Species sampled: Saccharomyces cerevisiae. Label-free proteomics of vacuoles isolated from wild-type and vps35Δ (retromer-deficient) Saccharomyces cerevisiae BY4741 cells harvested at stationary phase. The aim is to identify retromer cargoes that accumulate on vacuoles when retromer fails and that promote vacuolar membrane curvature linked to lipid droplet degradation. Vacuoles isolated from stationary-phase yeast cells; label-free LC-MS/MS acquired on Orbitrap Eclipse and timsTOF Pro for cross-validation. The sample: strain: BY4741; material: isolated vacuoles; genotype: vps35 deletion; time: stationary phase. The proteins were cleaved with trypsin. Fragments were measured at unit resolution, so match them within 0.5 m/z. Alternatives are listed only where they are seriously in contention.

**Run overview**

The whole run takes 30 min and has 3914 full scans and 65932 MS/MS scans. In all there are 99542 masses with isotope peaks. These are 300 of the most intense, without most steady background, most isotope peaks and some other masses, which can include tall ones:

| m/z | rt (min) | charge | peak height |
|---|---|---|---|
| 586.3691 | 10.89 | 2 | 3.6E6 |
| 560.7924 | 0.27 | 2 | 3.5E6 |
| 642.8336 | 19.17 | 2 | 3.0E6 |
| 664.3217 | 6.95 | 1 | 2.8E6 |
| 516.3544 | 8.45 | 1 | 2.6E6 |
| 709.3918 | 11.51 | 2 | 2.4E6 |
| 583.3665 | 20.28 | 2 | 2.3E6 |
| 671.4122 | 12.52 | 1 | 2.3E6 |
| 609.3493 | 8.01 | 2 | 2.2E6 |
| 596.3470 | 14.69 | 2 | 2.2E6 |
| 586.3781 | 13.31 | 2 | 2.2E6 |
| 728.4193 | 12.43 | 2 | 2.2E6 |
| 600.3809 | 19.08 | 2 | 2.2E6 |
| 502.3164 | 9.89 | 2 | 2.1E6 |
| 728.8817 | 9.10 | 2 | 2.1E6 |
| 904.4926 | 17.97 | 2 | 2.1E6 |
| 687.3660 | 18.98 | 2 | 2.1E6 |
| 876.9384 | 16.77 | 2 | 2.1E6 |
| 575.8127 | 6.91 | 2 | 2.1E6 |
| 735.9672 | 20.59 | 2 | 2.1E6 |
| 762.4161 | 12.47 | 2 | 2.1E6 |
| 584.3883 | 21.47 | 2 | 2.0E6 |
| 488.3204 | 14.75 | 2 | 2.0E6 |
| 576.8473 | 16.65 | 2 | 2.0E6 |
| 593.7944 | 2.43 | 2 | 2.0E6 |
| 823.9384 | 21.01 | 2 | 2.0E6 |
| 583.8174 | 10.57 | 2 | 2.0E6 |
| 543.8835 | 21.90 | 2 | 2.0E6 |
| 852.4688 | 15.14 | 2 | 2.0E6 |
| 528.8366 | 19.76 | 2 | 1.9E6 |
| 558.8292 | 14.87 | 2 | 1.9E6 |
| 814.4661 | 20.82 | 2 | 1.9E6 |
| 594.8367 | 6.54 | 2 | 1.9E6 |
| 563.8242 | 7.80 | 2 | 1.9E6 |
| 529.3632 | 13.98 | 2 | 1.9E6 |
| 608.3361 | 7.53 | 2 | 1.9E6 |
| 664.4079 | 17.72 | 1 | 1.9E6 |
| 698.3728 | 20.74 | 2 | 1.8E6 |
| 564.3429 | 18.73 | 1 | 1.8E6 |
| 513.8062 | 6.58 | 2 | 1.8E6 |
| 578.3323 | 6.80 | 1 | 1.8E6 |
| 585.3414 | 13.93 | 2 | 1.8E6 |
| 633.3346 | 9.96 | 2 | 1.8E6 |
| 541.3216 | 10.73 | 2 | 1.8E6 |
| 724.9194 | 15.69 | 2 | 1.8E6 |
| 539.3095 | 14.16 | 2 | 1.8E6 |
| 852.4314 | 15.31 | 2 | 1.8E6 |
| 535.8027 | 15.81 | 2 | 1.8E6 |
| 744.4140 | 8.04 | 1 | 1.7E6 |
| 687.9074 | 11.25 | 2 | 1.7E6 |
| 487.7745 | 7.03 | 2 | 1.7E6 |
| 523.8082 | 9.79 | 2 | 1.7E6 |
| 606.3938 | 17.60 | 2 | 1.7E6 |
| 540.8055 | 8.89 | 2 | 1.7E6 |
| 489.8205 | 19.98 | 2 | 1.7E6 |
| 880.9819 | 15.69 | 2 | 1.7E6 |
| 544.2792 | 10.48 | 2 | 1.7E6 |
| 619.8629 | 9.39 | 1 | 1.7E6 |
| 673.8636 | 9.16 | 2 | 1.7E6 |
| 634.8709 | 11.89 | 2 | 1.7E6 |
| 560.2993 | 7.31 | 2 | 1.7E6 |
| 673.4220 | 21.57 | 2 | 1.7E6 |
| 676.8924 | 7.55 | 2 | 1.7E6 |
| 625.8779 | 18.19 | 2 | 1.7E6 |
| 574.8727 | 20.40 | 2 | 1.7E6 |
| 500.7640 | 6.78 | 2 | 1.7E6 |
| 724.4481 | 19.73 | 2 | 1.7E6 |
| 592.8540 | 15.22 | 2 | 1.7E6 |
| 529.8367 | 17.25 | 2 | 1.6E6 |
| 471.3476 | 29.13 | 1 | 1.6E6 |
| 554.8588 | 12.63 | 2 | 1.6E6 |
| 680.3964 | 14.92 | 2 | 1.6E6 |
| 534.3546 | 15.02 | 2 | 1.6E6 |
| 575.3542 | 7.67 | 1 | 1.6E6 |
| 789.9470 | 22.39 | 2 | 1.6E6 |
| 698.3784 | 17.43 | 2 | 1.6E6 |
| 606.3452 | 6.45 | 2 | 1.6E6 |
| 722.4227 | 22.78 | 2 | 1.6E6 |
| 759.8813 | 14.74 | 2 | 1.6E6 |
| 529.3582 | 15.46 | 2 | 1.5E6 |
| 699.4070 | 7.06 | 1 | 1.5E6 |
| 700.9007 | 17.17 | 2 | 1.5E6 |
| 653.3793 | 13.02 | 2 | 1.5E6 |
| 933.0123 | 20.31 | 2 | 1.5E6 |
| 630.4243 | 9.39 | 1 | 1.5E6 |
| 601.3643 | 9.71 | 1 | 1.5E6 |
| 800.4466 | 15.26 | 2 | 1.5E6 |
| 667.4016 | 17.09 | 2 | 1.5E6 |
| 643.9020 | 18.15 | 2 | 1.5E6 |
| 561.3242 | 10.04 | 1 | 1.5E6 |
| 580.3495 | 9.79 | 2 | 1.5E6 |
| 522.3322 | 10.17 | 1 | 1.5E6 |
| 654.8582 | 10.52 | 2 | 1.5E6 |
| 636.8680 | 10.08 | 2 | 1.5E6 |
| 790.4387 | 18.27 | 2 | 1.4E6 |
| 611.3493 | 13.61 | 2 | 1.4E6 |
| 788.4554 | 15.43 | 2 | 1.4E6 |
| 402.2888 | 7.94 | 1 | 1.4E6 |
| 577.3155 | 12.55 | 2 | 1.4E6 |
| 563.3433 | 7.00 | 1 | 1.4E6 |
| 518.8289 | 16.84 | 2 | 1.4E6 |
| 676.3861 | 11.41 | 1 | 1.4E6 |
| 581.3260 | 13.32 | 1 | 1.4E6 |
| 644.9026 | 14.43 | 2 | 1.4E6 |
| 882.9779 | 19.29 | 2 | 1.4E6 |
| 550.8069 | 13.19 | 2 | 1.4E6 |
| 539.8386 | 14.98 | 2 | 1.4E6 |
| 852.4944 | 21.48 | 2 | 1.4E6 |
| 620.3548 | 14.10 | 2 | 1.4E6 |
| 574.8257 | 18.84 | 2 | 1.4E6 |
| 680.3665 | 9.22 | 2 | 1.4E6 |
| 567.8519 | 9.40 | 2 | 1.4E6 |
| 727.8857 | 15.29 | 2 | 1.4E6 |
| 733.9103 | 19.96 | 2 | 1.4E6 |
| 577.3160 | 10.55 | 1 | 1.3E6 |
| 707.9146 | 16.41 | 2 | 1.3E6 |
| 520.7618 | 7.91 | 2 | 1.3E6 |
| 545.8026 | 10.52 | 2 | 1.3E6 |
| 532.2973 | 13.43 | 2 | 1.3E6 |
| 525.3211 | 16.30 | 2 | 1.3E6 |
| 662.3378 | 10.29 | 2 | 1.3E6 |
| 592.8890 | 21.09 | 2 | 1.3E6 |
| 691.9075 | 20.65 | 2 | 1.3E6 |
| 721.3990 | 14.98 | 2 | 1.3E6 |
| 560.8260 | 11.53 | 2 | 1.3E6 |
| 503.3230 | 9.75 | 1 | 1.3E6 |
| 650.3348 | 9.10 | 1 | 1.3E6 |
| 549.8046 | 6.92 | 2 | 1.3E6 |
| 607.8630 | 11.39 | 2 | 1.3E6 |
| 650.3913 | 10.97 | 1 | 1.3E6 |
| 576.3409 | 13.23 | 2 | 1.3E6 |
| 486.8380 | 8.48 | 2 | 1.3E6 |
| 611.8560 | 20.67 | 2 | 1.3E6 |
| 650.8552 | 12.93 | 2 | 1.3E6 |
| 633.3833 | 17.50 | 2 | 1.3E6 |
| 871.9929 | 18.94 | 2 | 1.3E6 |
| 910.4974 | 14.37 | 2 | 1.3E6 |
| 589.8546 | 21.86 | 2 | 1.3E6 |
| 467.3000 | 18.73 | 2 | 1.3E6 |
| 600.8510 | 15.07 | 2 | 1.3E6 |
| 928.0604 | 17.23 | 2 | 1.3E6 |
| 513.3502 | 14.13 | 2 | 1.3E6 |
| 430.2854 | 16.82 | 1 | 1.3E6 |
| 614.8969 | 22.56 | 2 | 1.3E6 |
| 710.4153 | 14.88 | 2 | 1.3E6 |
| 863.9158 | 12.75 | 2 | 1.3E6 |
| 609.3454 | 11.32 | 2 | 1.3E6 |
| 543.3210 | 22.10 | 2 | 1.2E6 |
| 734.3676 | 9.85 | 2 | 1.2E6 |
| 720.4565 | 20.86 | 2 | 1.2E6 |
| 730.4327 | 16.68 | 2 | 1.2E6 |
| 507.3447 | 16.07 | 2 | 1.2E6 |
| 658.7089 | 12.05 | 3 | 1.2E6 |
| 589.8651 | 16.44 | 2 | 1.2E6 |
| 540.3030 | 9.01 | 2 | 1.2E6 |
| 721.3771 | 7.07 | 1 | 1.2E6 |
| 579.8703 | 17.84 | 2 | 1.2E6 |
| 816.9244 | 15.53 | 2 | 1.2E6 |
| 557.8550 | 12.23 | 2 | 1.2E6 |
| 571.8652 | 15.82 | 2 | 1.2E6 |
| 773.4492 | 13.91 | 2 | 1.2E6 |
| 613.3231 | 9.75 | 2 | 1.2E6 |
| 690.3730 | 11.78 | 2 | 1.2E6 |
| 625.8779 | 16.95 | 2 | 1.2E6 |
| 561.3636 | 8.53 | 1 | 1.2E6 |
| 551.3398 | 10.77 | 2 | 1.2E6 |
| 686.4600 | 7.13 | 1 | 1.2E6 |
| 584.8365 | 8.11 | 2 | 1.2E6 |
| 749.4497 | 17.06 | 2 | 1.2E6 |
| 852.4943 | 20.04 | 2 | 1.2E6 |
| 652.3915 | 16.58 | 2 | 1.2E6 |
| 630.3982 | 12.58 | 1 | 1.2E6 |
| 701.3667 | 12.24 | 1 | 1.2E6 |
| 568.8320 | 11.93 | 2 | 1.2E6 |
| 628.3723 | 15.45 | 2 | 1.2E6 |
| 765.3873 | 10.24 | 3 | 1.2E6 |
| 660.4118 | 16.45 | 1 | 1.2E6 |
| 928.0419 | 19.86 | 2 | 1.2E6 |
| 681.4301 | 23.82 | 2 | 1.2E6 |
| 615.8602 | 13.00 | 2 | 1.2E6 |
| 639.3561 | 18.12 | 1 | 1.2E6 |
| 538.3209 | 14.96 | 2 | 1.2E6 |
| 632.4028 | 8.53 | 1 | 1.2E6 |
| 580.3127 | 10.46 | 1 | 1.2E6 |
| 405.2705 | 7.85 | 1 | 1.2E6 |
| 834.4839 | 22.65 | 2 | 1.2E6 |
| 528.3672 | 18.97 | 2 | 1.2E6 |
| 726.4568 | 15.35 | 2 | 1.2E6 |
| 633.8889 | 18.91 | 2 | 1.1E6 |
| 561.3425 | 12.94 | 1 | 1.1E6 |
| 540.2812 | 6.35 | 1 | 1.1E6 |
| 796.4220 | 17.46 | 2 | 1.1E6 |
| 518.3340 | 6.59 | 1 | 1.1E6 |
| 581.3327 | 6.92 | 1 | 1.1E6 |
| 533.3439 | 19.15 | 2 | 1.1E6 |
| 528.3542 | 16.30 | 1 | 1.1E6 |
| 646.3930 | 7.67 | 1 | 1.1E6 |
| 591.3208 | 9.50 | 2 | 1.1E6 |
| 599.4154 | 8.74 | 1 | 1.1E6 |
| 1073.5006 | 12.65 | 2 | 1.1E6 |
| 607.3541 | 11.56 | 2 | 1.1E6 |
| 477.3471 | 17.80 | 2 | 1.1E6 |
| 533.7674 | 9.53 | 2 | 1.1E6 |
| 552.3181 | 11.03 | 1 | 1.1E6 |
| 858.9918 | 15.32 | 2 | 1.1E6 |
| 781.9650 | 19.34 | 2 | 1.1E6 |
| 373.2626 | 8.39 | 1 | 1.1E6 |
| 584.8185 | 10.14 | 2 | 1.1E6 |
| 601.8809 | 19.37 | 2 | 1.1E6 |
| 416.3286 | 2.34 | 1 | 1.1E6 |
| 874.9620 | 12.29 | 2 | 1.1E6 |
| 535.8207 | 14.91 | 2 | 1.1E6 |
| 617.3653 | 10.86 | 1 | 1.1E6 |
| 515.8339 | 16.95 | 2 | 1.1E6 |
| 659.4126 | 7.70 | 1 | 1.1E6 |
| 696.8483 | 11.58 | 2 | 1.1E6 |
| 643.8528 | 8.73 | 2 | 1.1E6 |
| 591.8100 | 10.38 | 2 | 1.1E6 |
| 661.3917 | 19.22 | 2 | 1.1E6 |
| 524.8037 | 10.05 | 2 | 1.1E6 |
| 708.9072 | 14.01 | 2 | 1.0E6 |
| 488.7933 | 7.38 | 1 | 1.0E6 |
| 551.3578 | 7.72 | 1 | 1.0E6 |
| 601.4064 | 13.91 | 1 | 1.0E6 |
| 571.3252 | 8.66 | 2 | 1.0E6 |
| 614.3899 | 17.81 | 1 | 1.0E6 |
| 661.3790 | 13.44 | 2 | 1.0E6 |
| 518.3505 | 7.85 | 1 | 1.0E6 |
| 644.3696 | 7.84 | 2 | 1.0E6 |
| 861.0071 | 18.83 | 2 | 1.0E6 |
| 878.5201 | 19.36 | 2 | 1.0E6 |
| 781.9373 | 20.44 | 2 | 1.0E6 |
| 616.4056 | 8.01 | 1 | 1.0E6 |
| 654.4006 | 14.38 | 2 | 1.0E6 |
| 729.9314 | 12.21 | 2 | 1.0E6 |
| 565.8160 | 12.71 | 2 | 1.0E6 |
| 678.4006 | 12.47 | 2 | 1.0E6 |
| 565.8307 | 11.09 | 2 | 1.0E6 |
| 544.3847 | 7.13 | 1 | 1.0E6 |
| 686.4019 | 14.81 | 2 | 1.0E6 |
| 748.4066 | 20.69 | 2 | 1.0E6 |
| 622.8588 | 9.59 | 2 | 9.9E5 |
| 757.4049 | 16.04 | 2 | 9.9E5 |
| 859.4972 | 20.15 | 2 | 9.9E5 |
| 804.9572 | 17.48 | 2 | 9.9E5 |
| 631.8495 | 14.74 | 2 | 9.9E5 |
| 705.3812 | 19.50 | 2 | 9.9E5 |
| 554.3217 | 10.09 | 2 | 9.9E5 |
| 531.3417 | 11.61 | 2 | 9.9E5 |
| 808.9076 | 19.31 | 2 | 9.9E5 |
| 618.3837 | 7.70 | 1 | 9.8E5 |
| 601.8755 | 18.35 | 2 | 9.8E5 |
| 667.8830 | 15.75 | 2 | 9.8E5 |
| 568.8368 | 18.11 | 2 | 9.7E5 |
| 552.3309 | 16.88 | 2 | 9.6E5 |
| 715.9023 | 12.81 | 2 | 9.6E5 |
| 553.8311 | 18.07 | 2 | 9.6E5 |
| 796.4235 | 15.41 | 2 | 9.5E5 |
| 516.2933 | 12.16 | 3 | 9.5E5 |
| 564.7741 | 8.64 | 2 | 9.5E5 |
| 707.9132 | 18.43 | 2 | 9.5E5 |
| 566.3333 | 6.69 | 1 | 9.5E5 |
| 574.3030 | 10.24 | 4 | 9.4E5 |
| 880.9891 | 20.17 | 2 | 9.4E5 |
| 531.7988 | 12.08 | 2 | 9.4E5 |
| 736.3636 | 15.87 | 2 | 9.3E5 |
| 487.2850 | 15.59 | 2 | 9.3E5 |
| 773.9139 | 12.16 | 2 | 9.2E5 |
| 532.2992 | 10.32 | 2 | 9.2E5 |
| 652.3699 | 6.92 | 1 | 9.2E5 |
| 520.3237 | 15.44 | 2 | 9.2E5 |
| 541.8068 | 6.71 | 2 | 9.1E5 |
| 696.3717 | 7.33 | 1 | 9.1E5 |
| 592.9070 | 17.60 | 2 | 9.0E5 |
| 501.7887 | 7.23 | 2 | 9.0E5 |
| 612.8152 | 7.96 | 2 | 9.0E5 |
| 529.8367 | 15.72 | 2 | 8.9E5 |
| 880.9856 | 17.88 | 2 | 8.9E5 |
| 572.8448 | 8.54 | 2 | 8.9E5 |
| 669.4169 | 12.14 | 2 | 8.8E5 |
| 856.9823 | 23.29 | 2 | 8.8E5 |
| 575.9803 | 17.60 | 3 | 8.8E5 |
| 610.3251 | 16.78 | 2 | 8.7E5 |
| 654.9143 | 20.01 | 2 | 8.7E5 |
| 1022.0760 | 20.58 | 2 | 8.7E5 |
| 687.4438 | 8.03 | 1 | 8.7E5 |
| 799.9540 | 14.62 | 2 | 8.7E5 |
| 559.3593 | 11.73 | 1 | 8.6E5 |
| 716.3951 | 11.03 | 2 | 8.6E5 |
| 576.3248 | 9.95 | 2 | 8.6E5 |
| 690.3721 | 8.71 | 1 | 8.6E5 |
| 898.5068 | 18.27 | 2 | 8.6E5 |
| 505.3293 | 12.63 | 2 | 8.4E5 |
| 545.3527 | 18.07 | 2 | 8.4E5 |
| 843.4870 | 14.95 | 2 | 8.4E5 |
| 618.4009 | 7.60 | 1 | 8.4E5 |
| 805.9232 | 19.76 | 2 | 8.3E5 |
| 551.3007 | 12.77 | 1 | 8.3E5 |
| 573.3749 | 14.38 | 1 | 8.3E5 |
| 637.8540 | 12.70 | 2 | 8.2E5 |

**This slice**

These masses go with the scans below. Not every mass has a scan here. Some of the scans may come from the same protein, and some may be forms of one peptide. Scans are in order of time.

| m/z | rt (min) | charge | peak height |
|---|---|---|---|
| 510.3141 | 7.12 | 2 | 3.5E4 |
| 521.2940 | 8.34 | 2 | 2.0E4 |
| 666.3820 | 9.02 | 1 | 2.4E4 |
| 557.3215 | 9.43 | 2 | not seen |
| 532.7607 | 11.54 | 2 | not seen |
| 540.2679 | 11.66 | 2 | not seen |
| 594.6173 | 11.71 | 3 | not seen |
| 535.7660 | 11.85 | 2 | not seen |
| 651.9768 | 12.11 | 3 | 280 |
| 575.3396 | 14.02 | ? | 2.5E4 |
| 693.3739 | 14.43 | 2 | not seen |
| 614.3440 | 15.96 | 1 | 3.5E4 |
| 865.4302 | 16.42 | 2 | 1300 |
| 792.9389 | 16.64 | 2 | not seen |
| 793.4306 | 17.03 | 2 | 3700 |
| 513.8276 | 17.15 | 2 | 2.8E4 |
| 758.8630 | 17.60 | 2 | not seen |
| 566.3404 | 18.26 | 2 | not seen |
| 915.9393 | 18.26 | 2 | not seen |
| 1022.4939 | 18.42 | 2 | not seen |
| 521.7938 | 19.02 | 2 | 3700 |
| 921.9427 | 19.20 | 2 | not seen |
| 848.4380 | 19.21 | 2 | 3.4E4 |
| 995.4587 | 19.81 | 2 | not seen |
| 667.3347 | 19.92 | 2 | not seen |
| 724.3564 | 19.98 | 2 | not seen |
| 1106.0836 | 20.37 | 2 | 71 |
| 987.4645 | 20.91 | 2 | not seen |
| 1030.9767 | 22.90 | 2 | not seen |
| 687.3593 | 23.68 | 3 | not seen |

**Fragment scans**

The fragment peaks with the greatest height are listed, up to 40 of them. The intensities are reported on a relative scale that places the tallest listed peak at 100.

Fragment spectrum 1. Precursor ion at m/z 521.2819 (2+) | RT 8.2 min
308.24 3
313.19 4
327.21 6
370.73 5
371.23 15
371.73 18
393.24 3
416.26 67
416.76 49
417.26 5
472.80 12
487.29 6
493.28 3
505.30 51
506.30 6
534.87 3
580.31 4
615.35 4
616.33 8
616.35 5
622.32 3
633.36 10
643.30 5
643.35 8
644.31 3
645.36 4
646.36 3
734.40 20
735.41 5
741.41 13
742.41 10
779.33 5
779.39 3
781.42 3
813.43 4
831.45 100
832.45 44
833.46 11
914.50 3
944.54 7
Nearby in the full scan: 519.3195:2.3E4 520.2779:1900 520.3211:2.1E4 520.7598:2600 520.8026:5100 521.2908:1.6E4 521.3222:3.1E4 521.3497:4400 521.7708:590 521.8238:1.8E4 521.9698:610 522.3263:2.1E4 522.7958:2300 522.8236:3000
Rank 1: PLPTQPSSSK 99%
Marked peaks:
505.30 → y5
633.36 → y6
734.40 → y7
831.45 → y8
416.26 → y8 2+
944.54 → y9
472.80 → y9 2+
308.24 → b3
487.29 → y5-H2O
615.35 → y6-H2O
813.43 → y8-H2O
506.30 → y5 13C
735.41 → y7 13C
832.45 → y8 13C

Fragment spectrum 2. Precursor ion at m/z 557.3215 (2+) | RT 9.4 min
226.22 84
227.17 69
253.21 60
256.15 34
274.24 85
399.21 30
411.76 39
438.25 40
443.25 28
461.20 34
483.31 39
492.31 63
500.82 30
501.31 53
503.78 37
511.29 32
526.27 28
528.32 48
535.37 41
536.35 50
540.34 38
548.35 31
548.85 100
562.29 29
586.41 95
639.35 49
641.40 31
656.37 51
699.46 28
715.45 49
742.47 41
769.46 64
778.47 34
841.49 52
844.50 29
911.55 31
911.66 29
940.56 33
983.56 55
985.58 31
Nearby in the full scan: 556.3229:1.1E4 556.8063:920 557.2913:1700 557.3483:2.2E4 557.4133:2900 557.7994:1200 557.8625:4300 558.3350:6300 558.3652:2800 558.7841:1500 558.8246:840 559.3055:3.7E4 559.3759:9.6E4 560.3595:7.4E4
Rank 1: IREEQLAVR 99%
Marked peaks:
274.24 → y2
586.41 → y5
715.45 → y6
844.50 → y7
500.82 → y8 2+
399.21 → b3
528.32 → b4
656.37 → b5
769.46 → b6
253.21 → b2-NH3
911.66 → a8
548.35 → precursor-H2O 2+

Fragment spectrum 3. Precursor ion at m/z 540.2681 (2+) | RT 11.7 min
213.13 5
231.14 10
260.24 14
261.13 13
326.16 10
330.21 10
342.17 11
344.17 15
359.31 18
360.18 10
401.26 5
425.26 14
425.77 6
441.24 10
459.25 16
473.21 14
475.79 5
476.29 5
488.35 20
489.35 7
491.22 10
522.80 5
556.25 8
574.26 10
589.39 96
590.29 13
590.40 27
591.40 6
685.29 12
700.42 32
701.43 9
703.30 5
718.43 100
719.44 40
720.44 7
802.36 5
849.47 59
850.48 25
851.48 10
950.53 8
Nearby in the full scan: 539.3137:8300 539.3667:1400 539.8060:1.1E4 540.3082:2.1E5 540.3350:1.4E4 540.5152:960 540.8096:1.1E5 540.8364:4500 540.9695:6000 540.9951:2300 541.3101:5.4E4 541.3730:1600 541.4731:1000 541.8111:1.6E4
Rank 1: ETMETEVIK 99%
Marked peaks:
260.24 → y2
359.31 → y3
488.35 → y4
589.39 → y5
718.43 → y6
849.47 → y7
425.26 → y7 2+
950.53 → y8
475.79 → y8 2+
231.14 → b2
491.22 → b4
700.42 → y6-H2O
213.13 → b2-H2O
344.17 → b3-H2O
473.21 → b4-H2O
574.26 → b5-H2O
703.30 → b6-H2O
802.36 → b7-H2O
489.35 → y4 13C
590.29 → y5 13C
719.44 → y6 13C
850.48 → y7 13C

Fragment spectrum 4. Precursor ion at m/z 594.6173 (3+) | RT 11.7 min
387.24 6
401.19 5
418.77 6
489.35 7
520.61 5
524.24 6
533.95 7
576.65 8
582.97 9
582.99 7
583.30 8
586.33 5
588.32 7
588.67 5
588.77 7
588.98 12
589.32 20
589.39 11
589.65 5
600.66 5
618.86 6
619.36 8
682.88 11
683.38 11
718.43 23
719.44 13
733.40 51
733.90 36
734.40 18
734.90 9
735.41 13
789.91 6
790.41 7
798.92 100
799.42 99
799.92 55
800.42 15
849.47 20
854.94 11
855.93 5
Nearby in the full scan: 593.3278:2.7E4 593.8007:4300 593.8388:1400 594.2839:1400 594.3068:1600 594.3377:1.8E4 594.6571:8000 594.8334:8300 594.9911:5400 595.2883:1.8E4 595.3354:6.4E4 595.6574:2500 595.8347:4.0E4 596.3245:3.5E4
Against scan 3, the neutral mass is about 702.31 Da heavier. Recurring here: that scan's y5, y6 and y7.
Rank 1: GQMTERETMETEVIK 90%
Marked peaks:
589.32 → y5
718.43 → y6
849.47 → y7
682.88 → y11 2+
733.40 → y12 2+
798.92 → y13 2+
401.19 → b4-NH3
719.44 → y6 13C

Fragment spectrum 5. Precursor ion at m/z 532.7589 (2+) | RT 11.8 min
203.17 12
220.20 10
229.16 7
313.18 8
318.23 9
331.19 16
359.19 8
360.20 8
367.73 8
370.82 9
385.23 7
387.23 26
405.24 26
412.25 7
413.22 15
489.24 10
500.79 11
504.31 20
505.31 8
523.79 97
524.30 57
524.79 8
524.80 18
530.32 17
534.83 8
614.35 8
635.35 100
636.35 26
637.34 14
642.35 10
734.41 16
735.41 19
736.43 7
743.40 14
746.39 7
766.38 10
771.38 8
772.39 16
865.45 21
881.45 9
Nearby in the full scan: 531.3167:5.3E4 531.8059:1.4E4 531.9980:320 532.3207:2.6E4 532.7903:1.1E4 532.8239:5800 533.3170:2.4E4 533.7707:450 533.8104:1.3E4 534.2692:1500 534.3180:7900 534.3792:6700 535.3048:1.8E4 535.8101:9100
Rank 1: QAMVMVEEK 99%
Marked peaks:
405.24 → y3
504.31 → y4
635.35 → y5
318.23 → y5 2+
734.41 → y6
367.73 → y6 2+
865.45 → y7
331.19 → b3
387.23 → y3-H2O
313.18 → b3-H2O
412.25 → b4-H2O
413.22 → b4-NH3
642.35 → b6-H2O
771.38 → b7-H2O
772.39 → b7-NH3
523.79 → precursor-H2O 2+
505.31 → y4 13C
636.35 → y5 13C

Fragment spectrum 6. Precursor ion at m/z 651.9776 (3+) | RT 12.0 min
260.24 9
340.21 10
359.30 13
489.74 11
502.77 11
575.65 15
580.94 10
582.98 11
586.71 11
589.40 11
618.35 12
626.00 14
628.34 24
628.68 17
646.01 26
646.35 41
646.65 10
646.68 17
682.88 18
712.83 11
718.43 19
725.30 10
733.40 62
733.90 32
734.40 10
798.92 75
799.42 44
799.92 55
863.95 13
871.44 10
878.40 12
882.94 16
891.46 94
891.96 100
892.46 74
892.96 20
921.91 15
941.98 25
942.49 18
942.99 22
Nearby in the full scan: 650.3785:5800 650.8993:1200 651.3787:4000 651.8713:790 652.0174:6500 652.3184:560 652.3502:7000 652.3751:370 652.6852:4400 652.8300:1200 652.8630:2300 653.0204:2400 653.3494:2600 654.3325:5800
Against scan 4, this peptide measures about 172.08 Da heavier. Shared peaks include that scan's y5, y6, y11 2+ and y12 2+.
Rank 1: ATGQMTERETMETEVIK 99%
Marked peaks:
260.24 → y2
359.30 → y3
589.40 → y5
718.43 → y6
618.35 → y10 2+
682.88 → y11 2+
733.40 → y12 2+
891.46 → y15 2+
941.98 → y16 2+
502.77 → b9 2+
340.21 → b4-H2O
646.35 → precursor-H2O 3+

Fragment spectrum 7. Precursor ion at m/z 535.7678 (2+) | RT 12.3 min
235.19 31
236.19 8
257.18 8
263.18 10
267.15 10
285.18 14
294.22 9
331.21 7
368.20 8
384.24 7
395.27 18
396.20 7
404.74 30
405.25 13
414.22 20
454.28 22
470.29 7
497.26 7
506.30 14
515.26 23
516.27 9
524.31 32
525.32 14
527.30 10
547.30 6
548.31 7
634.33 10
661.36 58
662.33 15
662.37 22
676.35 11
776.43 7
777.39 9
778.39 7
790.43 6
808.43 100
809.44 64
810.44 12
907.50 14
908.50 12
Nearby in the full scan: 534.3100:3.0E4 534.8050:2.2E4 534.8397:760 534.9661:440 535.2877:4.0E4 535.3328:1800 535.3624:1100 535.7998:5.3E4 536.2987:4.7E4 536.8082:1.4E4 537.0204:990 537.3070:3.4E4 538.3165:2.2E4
Rank 1: YVFHETFK 99%
Marked peaks:
294.22 → y2
395.27 → y3
524.31 → y4
661.36 → y5
331.21 → y5 2+
808.43 → y6
404.74 → y6 2+
907.50 → y7
454.28 → y7 2+
263.18 → b2
547.30 → b4
676.35 → b5
777.39 → b6
506.30 → y4-H2O
790.43 → y6-H2O
235.19 → a2
396.20 → y3 13C
525.32 → y4 13C
662.33 → y5 13C
809.44 → y6 13C

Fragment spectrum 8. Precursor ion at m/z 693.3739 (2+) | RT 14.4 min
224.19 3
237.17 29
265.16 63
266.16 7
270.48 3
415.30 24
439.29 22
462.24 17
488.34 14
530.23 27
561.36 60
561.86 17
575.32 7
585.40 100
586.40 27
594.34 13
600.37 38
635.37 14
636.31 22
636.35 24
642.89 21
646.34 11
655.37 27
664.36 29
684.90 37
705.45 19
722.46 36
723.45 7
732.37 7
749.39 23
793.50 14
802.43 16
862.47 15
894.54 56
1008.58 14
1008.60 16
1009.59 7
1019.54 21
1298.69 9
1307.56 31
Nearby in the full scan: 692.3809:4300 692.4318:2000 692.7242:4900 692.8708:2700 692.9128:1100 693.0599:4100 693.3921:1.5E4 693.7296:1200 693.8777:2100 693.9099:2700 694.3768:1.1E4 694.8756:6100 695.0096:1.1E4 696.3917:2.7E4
Rank 1: TYINTAHPDLLK 99%
Marked peaks:
488.34 → y4
585.40 → y5
722.46 → y6
793.50 → y7
894.54 → y8
1008.60 → y9
561.36 → y10 2+
642.89 → y11 2+
265.16 → b2
664.36 → b6
705.45 → y6-NH3
575.32 → b5-H2O
646.34 → b6-H2O
237.17 → a2
636.35 → a6
586.40 → y5 13C
723.45 → y6 13C
1009.59 → y9 13C

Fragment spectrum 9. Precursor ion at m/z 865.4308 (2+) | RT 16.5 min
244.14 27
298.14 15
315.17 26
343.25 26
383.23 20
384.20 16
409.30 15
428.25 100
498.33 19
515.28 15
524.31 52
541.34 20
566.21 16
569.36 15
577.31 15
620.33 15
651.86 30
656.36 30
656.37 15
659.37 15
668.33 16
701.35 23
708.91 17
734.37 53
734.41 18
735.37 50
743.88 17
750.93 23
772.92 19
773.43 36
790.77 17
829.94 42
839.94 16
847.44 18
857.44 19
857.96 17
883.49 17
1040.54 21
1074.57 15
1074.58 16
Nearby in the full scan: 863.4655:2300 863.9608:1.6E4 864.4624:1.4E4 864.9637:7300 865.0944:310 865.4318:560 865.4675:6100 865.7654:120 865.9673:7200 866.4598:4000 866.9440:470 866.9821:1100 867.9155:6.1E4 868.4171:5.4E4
Rank 1: ANELIDLNINDDDKK 99%
Marked peaks:
620.33 → y5
734.37 → y6
847.44 → y7
1074.58 → y9
651.86 → y11 2+
772.92 → y13 2+
829.94 → y14 2+
315.17 → b3
428.25 → b4
541.34 → b5
656.36 → b6
883.49 → b8
298.14 → b3-NH3
524.31 → b5-NH3

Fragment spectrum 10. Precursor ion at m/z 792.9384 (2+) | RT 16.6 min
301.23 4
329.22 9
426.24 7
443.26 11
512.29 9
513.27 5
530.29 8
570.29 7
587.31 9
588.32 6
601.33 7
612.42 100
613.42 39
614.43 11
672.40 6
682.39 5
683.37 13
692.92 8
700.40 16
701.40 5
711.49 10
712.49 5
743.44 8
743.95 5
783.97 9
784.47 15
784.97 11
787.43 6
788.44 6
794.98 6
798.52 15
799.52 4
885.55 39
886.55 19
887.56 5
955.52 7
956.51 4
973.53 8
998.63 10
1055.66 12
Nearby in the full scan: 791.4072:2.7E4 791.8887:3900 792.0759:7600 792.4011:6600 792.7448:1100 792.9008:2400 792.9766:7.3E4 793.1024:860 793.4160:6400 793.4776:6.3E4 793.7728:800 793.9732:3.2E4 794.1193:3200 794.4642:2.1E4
Rank 1: VTGANSGISSVPINLR 99%
Marked peaks:
612.42 → y5
711.49 → y6
798.52 → y7
885.55 → y8
998.63 → y9
1055.66 → y10
692.92 → y14 2+
743.44 → y15 2+
329.22 → b4
443.26 → b5
530.29 → b6
587.31 → b7
700.40 → b8
787.43 → b9
973.53 → b11
426.24 → b5-NH3
512.29 → b6-H2O
570.29 → b7-NH3
682.39 → b8-H2O
683.37 → b8-NH3
955.52 → b11-H2O
301.23 → a4
672.40 → a8
783.97 → precursor-H2O 2+
613.42 → y5 13C
701.40 → b8 13C
712.49 → y6 13C
799.52 → y7 13C
886.55 → y8 13C

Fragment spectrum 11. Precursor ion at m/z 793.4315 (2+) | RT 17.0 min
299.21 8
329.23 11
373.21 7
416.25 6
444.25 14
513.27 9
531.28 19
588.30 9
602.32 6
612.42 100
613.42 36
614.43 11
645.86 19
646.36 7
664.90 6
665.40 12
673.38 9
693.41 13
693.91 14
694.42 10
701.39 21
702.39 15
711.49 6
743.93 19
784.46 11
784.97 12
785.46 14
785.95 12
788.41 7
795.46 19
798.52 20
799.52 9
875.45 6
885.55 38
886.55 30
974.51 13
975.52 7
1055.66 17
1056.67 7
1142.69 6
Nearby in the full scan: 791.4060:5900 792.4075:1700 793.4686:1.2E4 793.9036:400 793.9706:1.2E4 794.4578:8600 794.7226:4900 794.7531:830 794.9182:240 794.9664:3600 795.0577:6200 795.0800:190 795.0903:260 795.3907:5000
Against scan 10, this peptide measures about 0.99 Da heavier. Shared peaks include that scan's b4, y5, y6, y7, y8, y10 and y15 2+.
Rank 1: VTGAN(+0.98)SGISSVPINLR 98%
Marked peaks:
612.42 → y5
711.49 → y6
798.52 → y7
885.55 → y8
1055.66 → y10
1142.69 → y11
664.90 → y13 2+
743.93 → y15 2+
329.23 → b4
444.25 → b5
531.28 → b6
588.30 → b7
701.39 → b8
788.41 → b9
875.45 → b10
974.51 → b11
513.27 → b6-H2O
416.25 → a5
673.38 → a8
693.41 → y14 2+ or y6-H2O
784.46 → precursor-H2O 2+
613.42 → y5 13C
799.52 → y7 13C
975.52 → b11 13C
1056.67 → y10 13C

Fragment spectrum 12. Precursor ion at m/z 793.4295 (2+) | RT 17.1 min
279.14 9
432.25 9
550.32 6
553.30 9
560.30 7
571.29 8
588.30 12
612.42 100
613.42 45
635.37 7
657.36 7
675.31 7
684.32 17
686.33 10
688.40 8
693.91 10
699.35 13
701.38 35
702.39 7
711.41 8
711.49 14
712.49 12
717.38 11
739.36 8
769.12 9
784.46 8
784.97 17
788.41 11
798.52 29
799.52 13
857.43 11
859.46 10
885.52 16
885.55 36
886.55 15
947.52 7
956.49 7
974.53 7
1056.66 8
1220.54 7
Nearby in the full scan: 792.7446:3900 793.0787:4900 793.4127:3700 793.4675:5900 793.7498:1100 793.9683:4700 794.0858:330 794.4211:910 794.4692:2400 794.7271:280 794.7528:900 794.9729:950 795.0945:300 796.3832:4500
Same precursor as scan 11 and at about the same time. Recurring here: that scan's b7, b8, b9, b11, y5, y6, y7 and y8.
Rank 1: VTGAN(+0.98)SGISSVPINLR 75%
Marked peaks:
612.42 → y5
711.49 → y6
798.52 → y7
885.55 → y8
588.30 → b7
701.38 → b8
788.41 → b9
974.53 → b11
571.29 → b7-NH3
684.32 → b8-NH3
857.43 → b10-H2O
956.49 → b11-H2O
560.30 → a7
784.46 → precursor-H2O 2+
613.42 → y5 13C
702.39 → b8 13C
799.52 → y7 13C
886.55 → y8 13C

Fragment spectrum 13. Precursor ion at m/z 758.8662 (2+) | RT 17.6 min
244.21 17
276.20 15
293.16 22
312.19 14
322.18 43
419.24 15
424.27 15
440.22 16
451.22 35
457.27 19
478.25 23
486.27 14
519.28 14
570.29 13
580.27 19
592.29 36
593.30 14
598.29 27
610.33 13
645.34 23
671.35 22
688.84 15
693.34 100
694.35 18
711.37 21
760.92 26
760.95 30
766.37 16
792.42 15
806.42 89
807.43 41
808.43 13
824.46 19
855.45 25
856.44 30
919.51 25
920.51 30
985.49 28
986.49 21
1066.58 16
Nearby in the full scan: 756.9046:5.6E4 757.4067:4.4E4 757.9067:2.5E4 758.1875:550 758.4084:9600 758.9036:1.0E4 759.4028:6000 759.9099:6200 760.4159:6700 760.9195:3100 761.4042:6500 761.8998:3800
Rank 1: SAYEFLITNSDEK 90%
Marked peaks:
276.20 → y2
478.25 → y4
592.29 → y5
693.34 → y6
806.42 → y7
919.51 → y8
1066.58 → y9
322.18 → b3
451.22 → b4
598.29 → b5
711.37 → b6
824.46 → b7
580.27 → b5-H2O
570.29 → a5
593.30 → y5 13C
694.35 → y6 13C
807.43 → y7 13C

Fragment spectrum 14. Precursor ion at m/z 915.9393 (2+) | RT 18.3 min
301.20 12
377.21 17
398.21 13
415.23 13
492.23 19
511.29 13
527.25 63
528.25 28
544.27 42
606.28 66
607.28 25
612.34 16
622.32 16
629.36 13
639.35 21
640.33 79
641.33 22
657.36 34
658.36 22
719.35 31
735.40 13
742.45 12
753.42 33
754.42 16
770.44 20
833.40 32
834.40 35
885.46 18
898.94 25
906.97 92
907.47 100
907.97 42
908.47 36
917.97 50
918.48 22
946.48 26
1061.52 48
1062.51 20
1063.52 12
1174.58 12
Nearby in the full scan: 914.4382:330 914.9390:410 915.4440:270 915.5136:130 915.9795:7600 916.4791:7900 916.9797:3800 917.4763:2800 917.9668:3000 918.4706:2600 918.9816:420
Rank 1: QTANELIDLNINDDDK 99%
Marked peaks:
377.21 → y3
492.23 → y4
606.28 → y5
719.35 → y6
833.40 → y7
946.48 → y8
1061.52 → y9
1174.58 → y10
301.20 → b3
415.23 → b4
544.27 → b5
657.36 → b6
770.44 → b7
885.46 → b8
398.21 → b4-NH3
527.25 → b5-NH3
639.35 → b6-H2O
640.33 → b6-NH3
753.42 → b7-NH3
629.36 → a6
742.45 → a7
906.97 → precursor-H2O 2+
528.25 → b5-NH3 13C
607.28 → y5 13C
641.33 → b6-NH3 13C
754.42 → b7-NH3 13C
1062.51 → y9 13C

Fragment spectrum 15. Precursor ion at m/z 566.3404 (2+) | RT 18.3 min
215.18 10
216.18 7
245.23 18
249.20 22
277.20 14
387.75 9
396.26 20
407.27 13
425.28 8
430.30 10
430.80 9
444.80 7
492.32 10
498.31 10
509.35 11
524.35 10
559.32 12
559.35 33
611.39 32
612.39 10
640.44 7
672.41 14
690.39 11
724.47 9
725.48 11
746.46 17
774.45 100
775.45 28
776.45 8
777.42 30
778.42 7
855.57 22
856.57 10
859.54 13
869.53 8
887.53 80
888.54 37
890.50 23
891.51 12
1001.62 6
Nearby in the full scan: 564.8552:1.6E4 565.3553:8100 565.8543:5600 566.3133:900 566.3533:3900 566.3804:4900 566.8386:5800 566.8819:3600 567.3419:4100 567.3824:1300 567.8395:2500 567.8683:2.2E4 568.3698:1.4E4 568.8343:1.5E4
Rank 1: YISKPNAIIL 60%
Marked peaks:
245.23 → y2
640.44 → y6
855.57 → y8
277.20 → b2
492.32 → b4
774.45 → b7
387.75 → b7 2+
887.53 → b8
869.53 → b8-H2O
249.20 → a2
746.46 → a7
859.54 → a8
775.45 → b7 13C
856.57 → y8 13C
888.54 → b8 13C

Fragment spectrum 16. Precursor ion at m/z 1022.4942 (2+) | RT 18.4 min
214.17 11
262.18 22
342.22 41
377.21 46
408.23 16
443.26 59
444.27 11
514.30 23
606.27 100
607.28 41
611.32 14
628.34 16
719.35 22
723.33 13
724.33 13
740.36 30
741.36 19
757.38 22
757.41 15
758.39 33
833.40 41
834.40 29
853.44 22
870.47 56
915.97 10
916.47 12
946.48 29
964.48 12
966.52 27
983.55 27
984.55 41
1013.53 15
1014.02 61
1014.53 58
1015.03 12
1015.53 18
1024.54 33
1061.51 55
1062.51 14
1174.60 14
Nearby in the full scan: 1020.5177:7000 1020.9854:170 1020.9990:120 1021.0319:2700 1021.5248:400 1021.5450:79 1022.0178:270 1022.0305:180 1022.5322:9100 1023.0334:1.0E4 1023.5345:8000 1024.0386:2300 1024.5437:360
Compared with scan 14, this peptide measures about 213.11 Da heavier. Shared peaks include scan 14's y3, y5, y6, y7, y8, y9 and y10. Moved by the same mass: that scan's b3 to 514.30 (b5 here), b4 to 628.34 (b6 here), b5 to 757.38 (b7 here), b6 to 870.47 (b8 here), b7 to 983.55 (b9 here).
Rank 1: VNQTANELIDLNINDDDK 99%
Marked peaks:
262.18 → y2
377.21 → y3
606.27 → y5
719.35 → y6
833.40 → y7
946.48 → y8
1061.51 → y9
1174.60 → y10
915.97 → y16 2+
214.17 → b2
342.22 → b3
443.26 → b4
514.30 → b5
628.34 → b6
757.38 → b7
870.47 → b8
983.55 → b9
611.32 → b6-NH3
740.36 → b7-NH3
853.44 → b8-NH3
966.52 → b9-NH3
1013.53 → precursor-H2O 2+
444.27 → b4 13C
607.28 → y5 13C
741.36 → b7-NH3 13C
1062.51 → y9 13C

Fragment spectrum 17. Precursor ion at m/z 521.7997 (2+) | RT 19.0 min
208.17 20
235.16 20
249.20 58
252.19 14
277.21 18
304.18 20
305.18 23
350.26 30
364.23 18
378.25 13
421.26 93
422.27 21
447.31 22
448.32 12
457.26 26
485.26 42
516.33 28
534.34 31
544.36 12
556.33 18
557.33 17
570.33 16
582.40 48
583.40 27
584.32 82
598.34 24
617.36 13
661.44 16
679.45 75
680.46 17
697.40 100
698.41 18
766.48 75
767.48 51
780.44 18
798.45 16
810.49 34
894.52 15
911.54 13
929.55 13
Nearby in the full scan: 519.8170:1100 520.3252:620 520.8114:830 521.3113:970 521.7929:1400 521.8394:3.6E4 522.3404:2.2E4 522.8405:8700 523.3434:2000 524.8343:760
Rank 1: IYSPHVLTL 99%
Marked peaks:
582.40 → y5
679.45 → y6
766.48 → y7
929.55 → y8
277.21 → b2
364.23 → b3
598.34 → b5
697.40 → b6
810.49 → b7
911.54 → b8
661.44 → y6-H2O
249.20 → a2
570.33 → a5
680.46 → y6 13C
698.41 → b6 13C

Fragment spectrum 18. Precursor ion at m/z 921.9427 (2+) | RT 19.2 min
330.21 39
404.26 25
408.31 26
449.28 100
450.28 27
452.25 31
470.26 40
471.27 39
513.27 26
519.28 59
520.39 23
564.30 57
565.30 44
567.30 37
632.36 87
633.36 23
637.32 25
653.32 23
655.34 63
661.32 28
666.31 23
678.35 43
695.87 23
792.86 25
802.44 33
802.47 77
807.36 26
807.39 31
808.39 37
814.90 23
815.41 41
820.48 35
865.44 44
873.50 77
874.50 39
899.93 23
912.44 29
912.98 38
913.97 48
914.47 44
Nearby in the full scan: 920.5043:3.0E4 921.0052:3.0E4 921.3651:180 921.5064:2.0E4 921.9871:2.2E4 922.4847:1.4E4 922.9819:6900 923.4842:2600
Rank 1: ITDFSNEYAGILDGEAK 99%
Marked peaks:
404.26 → y4
519.28 → y5
632.36 → y6
802.47 → y8
873.50 → y9
814.90 → y15 2+
865.44 → y16 2+
330.21 → b3
564.30 → b5
678.35 → b6
807.39 → b7
661.32 → b6-NH3
449.28 → a4
912.98 → precursor-H2O 2+
520.39 → y5 13C
633.36 → y6 13C
874.50 → y9 13C

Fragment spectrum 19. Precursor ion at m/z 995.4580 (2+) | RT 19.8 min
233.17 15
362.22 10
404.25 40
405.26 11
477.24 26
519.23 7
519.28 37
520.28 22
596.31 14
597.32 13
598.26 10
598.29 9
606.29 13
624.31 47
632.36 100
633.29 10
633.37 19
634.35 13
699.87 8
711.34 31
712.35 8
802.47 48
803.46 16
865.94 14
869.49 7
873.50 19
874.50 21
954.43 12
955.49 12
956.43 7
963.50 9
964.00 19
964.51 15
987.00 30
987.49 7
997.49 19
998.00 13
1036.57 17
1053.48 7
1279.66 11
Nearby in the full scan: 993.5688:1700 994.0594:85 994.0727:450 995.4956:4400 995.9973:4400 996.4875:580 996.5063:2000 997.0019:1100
Against scan 18, the neutral mass is about 147.03 Da heavier. Recurring here: scan 18's y4, y5, y6, y8 and y9. Shifted by that mass: scan 18's b3 to 477.24 (b4 here), b5 to 711.34 (b6 here), b7 to 954.43 (b8 here).
Rank 1: M(+15.99)ITDFSNEYAGILDGEAK 99%
Marked peaks:
404.25 → y4
519.28 → y5
632.36 → y6
802.47 → y8
873.50 → y9
1036.57 → y10
1279.66 → y12
362.22 → b3
477.24 → b4
624.31 → b5
711.34 → b6
954.43 → b8
606.29 → b5-H2O
233.17 → a2
596.31 → a5
405.26 → y4 13C
633.29 → y6 13C
712.35 → b6 13C
803.46 → y8 13C

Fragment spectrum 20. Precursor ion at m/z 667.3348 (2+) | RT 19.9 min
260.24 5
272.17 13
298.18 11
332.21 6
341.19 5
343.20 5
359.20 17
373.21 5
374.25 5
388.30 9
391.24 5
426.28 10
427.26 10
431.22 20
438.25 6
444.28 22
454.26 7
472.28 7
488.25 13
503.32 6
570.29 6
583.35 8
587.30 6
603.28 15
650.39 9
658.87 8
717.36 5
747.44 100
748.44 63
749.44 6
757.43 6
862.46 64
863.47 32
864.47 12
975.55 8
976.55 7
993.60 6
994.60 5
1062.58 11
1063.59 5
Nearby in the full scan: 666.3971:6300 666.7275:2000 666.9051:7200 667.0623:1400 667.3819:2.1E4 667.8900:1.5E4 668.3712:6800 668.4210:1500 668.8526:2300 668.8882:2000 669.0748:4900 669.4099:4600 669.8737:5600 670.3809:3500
Rank 1: GVDSLDPFDQIK 99%
Marked peaks:
260.24 → y2
388.30 → y3
503.32 → y4
650.39 → y5
747.44 → y6
862.46 → y7
975.55 → y8
488.25 → y8 2+
1062.58 → y9
272.17 → b3
359.20 → b4
472.28 → b5
587.30 → b6
341.19 → b4-H2O
454.26 → b5-H2O
570.29 → b6-NH3
444.28 → a5
748.44 → y6 13C
863.47 → y7 13C
1063.59 → y9 13C

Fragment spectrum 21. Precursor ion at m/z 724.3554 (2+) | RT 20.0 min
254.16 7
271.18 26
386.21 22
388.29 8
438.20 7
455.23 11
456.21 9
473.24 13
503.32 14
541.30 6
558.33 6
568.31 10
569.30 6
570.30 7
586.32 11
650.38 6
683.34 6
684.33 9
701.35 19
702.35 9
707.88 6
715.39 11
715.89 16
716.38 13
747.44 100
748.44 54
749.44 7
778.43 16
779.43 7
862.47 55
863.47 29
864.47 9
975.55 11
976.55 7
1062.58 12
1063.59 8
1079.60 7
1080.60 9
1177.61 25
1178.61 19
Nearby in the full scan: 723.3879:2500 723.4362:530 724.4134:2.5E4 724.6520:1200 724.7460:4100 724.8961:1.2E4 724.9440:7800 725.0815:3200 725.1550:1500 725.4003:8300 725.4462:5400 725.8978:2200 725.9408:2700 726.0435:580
Relative to scan 20, the neutral mass is about 114.04 Da heavier. Shared peaks include that scan's y3, y4, y5, y6, y7, y8 and y9. Shifted by that mass: scan 20's b3 to 386.21 (b4 here), b4 to 473.24 (b5 here), b5 to 586.32 (b6 here), b6 to 701.35 (b7 here).
Rank 1: NGVDSLDPFDQIK 99%
Marked peaks:
388.29 → y3
503.32 → y4
650.38 → y5
747.44 → y6
862.47 → y7
975.55 → y8
1062.58 → y9
1177.61 → y10
271.18 → b3
386.21 → b4
473.24 → b5
586.32 → b6
701.35 → b7
254.16 → b3-NH3
455.23 → b5-H2O
568.31 → b6-H2O
683.34 → b7-H2O
684.33 → b7-NH3
558.33 → a6
715.39 → precursor-H2O 2+
702.35 → b7 13C
748.44 → y6 13C
863.47 → y7 13C
976.55 → y8 13C
1063.59 → y9 13C
1178.61 → y10 13C

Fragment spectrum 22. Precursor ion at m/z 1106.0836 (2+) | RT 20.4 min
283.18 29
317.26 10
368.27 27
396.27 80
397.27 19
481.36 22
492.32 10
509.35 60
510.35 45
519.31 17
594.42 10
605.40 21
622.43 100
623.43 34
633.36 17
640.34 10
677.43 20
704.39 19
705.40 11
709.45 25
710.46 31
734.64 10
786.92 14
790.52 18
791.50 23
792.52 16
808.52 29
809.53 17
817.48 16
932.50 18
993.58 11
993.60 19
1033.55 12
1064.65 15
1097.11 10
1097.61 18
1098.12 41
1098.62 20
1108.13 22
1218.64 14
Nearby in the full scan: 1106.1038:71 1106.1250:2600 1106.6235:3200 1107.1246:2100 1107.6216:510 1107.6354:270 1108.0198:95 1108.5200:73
Rank 1: PNAIILSVNAANTDLANSDGLK 99%
Marked peaks:
317.26 → y3
519.31 → y5
633.36 → y6
704.39 → y7
817.48 → y8
932.50 → y9
1033.55 → y10
1218.64 → y12
283.18 → b3
396.27 → b4
509.35 → b5
622.43 → b6
709.45 → b7
808.52 → b8
993.60 → b10
1064.65 → b11
492.32 → b5-NH3
605.40 → b6-NH3
790.52 → b8-H2O
791.50 → b8-NH3
368.27 → a4
481.36 → a5
594.42 → a6
1097.11 → precursor-H2O 2+
397.27 → b4 13C
623.43 → b6 13C
705.40 → y7 13C
809.53 → b8 13C

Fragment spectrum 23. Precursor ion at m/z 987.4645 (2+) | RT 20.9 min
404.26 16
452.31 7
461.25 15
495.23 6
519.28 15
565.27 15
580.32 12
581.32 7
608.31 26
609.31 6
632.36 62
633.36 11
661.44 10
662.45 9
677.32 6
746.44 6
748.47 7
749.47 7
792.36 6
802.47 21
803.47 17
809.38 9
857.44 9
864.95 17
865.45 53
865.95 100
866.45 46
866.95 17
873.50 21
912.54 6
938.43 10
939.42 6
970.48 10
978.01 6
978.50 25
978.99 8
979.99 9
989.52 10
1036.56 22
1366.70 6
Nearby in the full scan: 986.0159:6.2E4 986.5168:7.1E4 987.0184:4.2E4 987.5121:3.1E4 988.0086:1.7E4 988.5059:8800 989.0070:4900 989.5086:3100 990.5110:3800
Against scan 19, this peptide measures about 15.99 Da lighter. Shared peaks include that scan's y4, y5, y6, y8, y9 and y10. Moved by the same mass: that scan's b4 to 461.25, b5 to 608.31, b8 to 938.43.
Rank 1: MITDFSNEYAGILDGEAK 99%
Marked peaks:
404.26 → y4
519.28 → y5
632.36 → y6
802.47 → y8
873.50 → y9
1036.56 → y10
1366.70 → y13
865.45 → y16 2+
461.25 → b4
608.31 → b5
809.38 → b7
938.43 → b8
748.47 → y14-H2O 2+
677.32 → b6-H2O
792.36 → b7-NH3
580.32 → a5
978.50 → precursor-H2O 2+
609.31 → b5 13C
633.36 → y6 13C
939.42 → b8 13C

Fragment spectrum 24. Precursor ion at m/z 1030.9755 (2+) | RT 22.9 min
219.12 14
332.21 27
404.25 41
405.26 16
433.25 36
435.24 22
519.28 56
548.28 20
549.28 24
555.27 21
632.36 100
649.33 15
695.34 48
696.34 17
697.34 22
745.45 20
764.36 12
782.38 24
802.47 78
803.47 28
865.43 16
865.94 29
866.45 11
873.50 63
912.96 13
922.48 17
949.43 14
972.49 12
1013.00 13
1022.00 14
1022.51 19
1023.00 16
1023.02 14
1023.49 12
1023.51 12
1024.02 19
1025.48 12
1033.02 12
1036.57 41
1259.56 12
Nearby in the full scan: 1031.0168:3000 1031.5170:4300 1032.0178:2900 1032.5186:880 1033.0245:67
Compared with scan 23, the neutral mass is about 87.02 Da heavier. The peaks in common include scan 23's y4, y5, y6, y8, y9, y10 and y16 2+. Shifted by that mass: scan 23's b4 to 548.28 (b5 here), b5 to 695.34 (b6 here), b8 to 1025.48 (b9 here).
Rank 1: SMITDFSNEYAGILDGEAK 99%
Marked peaks:
404.25 → y4
519.28 → y5
632.36 → y6
745.45 → y7
802.47 → y8
873.50 → y9
1036.57 → y10
865.43 → y16 2+
219.12 → b2
332.21 → b3
433.25 → b4
548.28 → b5
695.34 → b6
782.38 → b7
1025.48 → b9
1259.56 → b11
912.96 → y17-H2O 2+
764.36 → b7-H2O
1022.00 → precursor-H2O 2+
696.34 → b6 13C
803.47 → y8 13C

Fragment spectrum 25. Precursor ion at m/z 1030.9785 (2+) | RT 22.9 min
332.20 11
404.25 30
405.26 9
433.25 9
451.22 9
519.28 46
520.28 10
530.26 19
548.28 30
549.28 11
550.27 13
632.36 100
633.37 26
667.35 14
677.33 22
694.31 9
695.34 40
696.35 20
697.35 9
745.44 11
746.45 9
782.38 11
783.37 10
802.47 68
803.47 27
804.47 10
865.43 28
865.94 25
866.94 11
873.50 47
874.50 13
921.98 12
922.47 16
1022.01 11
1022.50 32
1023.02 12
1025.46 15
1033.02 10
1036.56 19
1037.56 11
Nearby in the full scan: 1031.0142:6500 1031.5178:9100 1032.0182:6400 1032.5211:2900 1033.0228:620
The same precursor as scan 24 and at about the same time. Shared peaks include scan 24's y4, y5, y6, y7, y8, y9, y10 and y16 2+.
Rank 1: SMITDFSNEYAGILDGEAK 99%
Marked peaks:
404.25 → y4
519.28 → y5
632.36 → y6
745.44 → y7
802.47 → y8
873.50 → y9
1036.56 → y10
865.43 → y16 2+
921.98 → y17 2+
332.20 → b3
433.25 → b4
548.28 → b5
695.34 → b6
782.38 → b7
1025.46 → b9
530.26 → b5-H2O
677.33 → b6-H2O
667.35 → a6
1022.01 → precursor-H2O 2+
549.28 → b5 13C
633.37 → y6 13C
696.35 → b6 13C
803.47 → y8 13C
874.50 → y9 13C
1037.56 → y10 13C

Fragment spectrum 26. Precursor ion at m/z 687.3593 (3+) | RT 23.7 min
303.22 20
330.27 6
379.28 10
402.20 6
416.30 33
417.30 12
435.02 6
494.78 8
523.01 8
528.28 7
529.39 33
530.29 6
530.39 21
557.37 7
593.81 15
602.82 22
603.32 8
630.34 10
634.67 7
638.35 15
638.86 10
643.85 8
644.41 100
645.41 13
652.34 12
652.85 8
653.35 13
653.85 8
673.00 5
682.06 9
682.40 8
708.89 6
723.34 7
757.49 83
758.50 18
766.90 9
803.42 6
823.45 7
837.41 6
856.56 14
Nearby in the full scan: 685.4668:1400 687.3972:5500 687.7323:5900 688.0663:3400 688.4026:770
Rank 1: TKVDLMDQGTDVIDILAGR 99%
Marked peaks:
303.22 → y3
416.30 → y4
529.39 → y5
644.41 → y6
757.49 → y7
379.28 → y7 2+
856.56 → y8
557.37 → b5
803.42 → b7
402.20 → b7 2+
494.78 → b9 2+
602.82 → b11 2+
652.34 → b12 2+
708.89 → b13 2+
593.81 → b11-H2O 2+
417.30 → y4 13C
530.29 → y5 13C
645.41 → y6 13C
758.50 → y7 13C

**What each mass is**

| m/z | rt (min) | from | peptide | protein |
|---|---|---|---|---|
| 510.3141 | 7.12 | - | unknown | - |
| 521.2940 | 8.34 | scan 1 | PLPTQPSSSK | VPS1 |
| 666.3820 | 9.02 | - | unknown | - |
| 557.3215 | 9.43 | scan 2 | IREEQLAVR | ERG5 |
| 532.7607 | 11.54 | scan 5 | QAMVMVEEK | VPS1 |
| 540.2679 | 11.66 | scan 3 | ETMETEVIK | VPS1 |
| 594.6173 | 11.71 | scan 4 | GQMTERETMETEVIK | VPS1 |
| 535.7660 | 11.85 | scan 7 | YVFHETFK | VPS1 |
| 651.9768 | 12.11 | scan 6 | ATGQMTERETMETEVIK | VPS1 |
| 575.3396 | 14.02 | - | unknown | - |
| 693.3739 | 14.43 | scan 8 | TYINTAHPDLLK | VPS1 |
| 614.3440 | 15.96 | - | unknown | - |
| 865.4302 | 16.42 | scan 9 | ANELIDLNINDDDKK | VPS1 |
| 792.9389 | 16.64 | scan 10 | VTGANSGISSVPINLR | VPS1 |
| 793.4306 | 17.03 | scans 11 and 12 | VTGAN(+0.98)SGISSVPINLR | VPS1 |
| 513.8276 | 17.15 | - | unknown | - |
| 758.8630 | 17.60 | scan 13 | SAYEFLITNSDEK | HRD1 |
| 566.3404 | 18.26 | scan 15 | YISKPNAIIL (uncertain) | VPS1, if the peptide is right |
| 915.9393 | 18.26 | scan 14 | QTANELIDLNINDDDK | VPS1 |
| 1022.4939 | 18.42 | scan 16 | VNQTANELIDLNINDDDK | VPS1 |
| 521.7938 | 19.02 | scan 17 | IYSPHVLTL | VPS1 |
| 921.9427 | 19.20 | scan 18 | ITDFSNEYAGILDGEAK | VPS1 |
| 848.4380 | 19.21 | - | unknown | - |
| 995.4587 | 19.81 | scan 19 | M(+15.99)ITDFSNEYAGILDGEAK | VPS1 |
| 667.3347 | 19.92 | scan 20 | GVDSLDPFDQIK | VPS1 |
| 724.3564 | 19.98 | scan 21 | NGVDSLDPFDQIK | VPS1 |
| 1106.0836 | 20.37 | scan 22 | PNAIILSVNAANTDLANSDGLK | VPS1 |
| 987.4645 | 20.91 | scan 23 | MITDFSNEYAGILDGEAK | VPS1 |
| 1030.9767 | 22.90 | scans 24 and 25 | SMITDFSNEYAGILDGEAK | VPS1 |
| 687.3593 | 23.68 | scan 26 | TKVDLMDQGTDVIDILAGR | VPS1 |

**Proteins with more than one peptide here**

- Scans 1, 3, 4, 5, 6, 7, 8, 9, 10, 11, 14, 16, 17, 18, 19, 20, 21, 22, 23, 24, 25 and 26: 19 peptides of Vacuolar protein sorting-associated protein 1 (VPS1, P21576). These scans cover residues 84-102, 150-174, 209-230, 247-265, 370-388, 403-423, 525-536, 539-547, 562-571 and 606-622 of its 704 residues. Scans 12 and 15 may belong here too.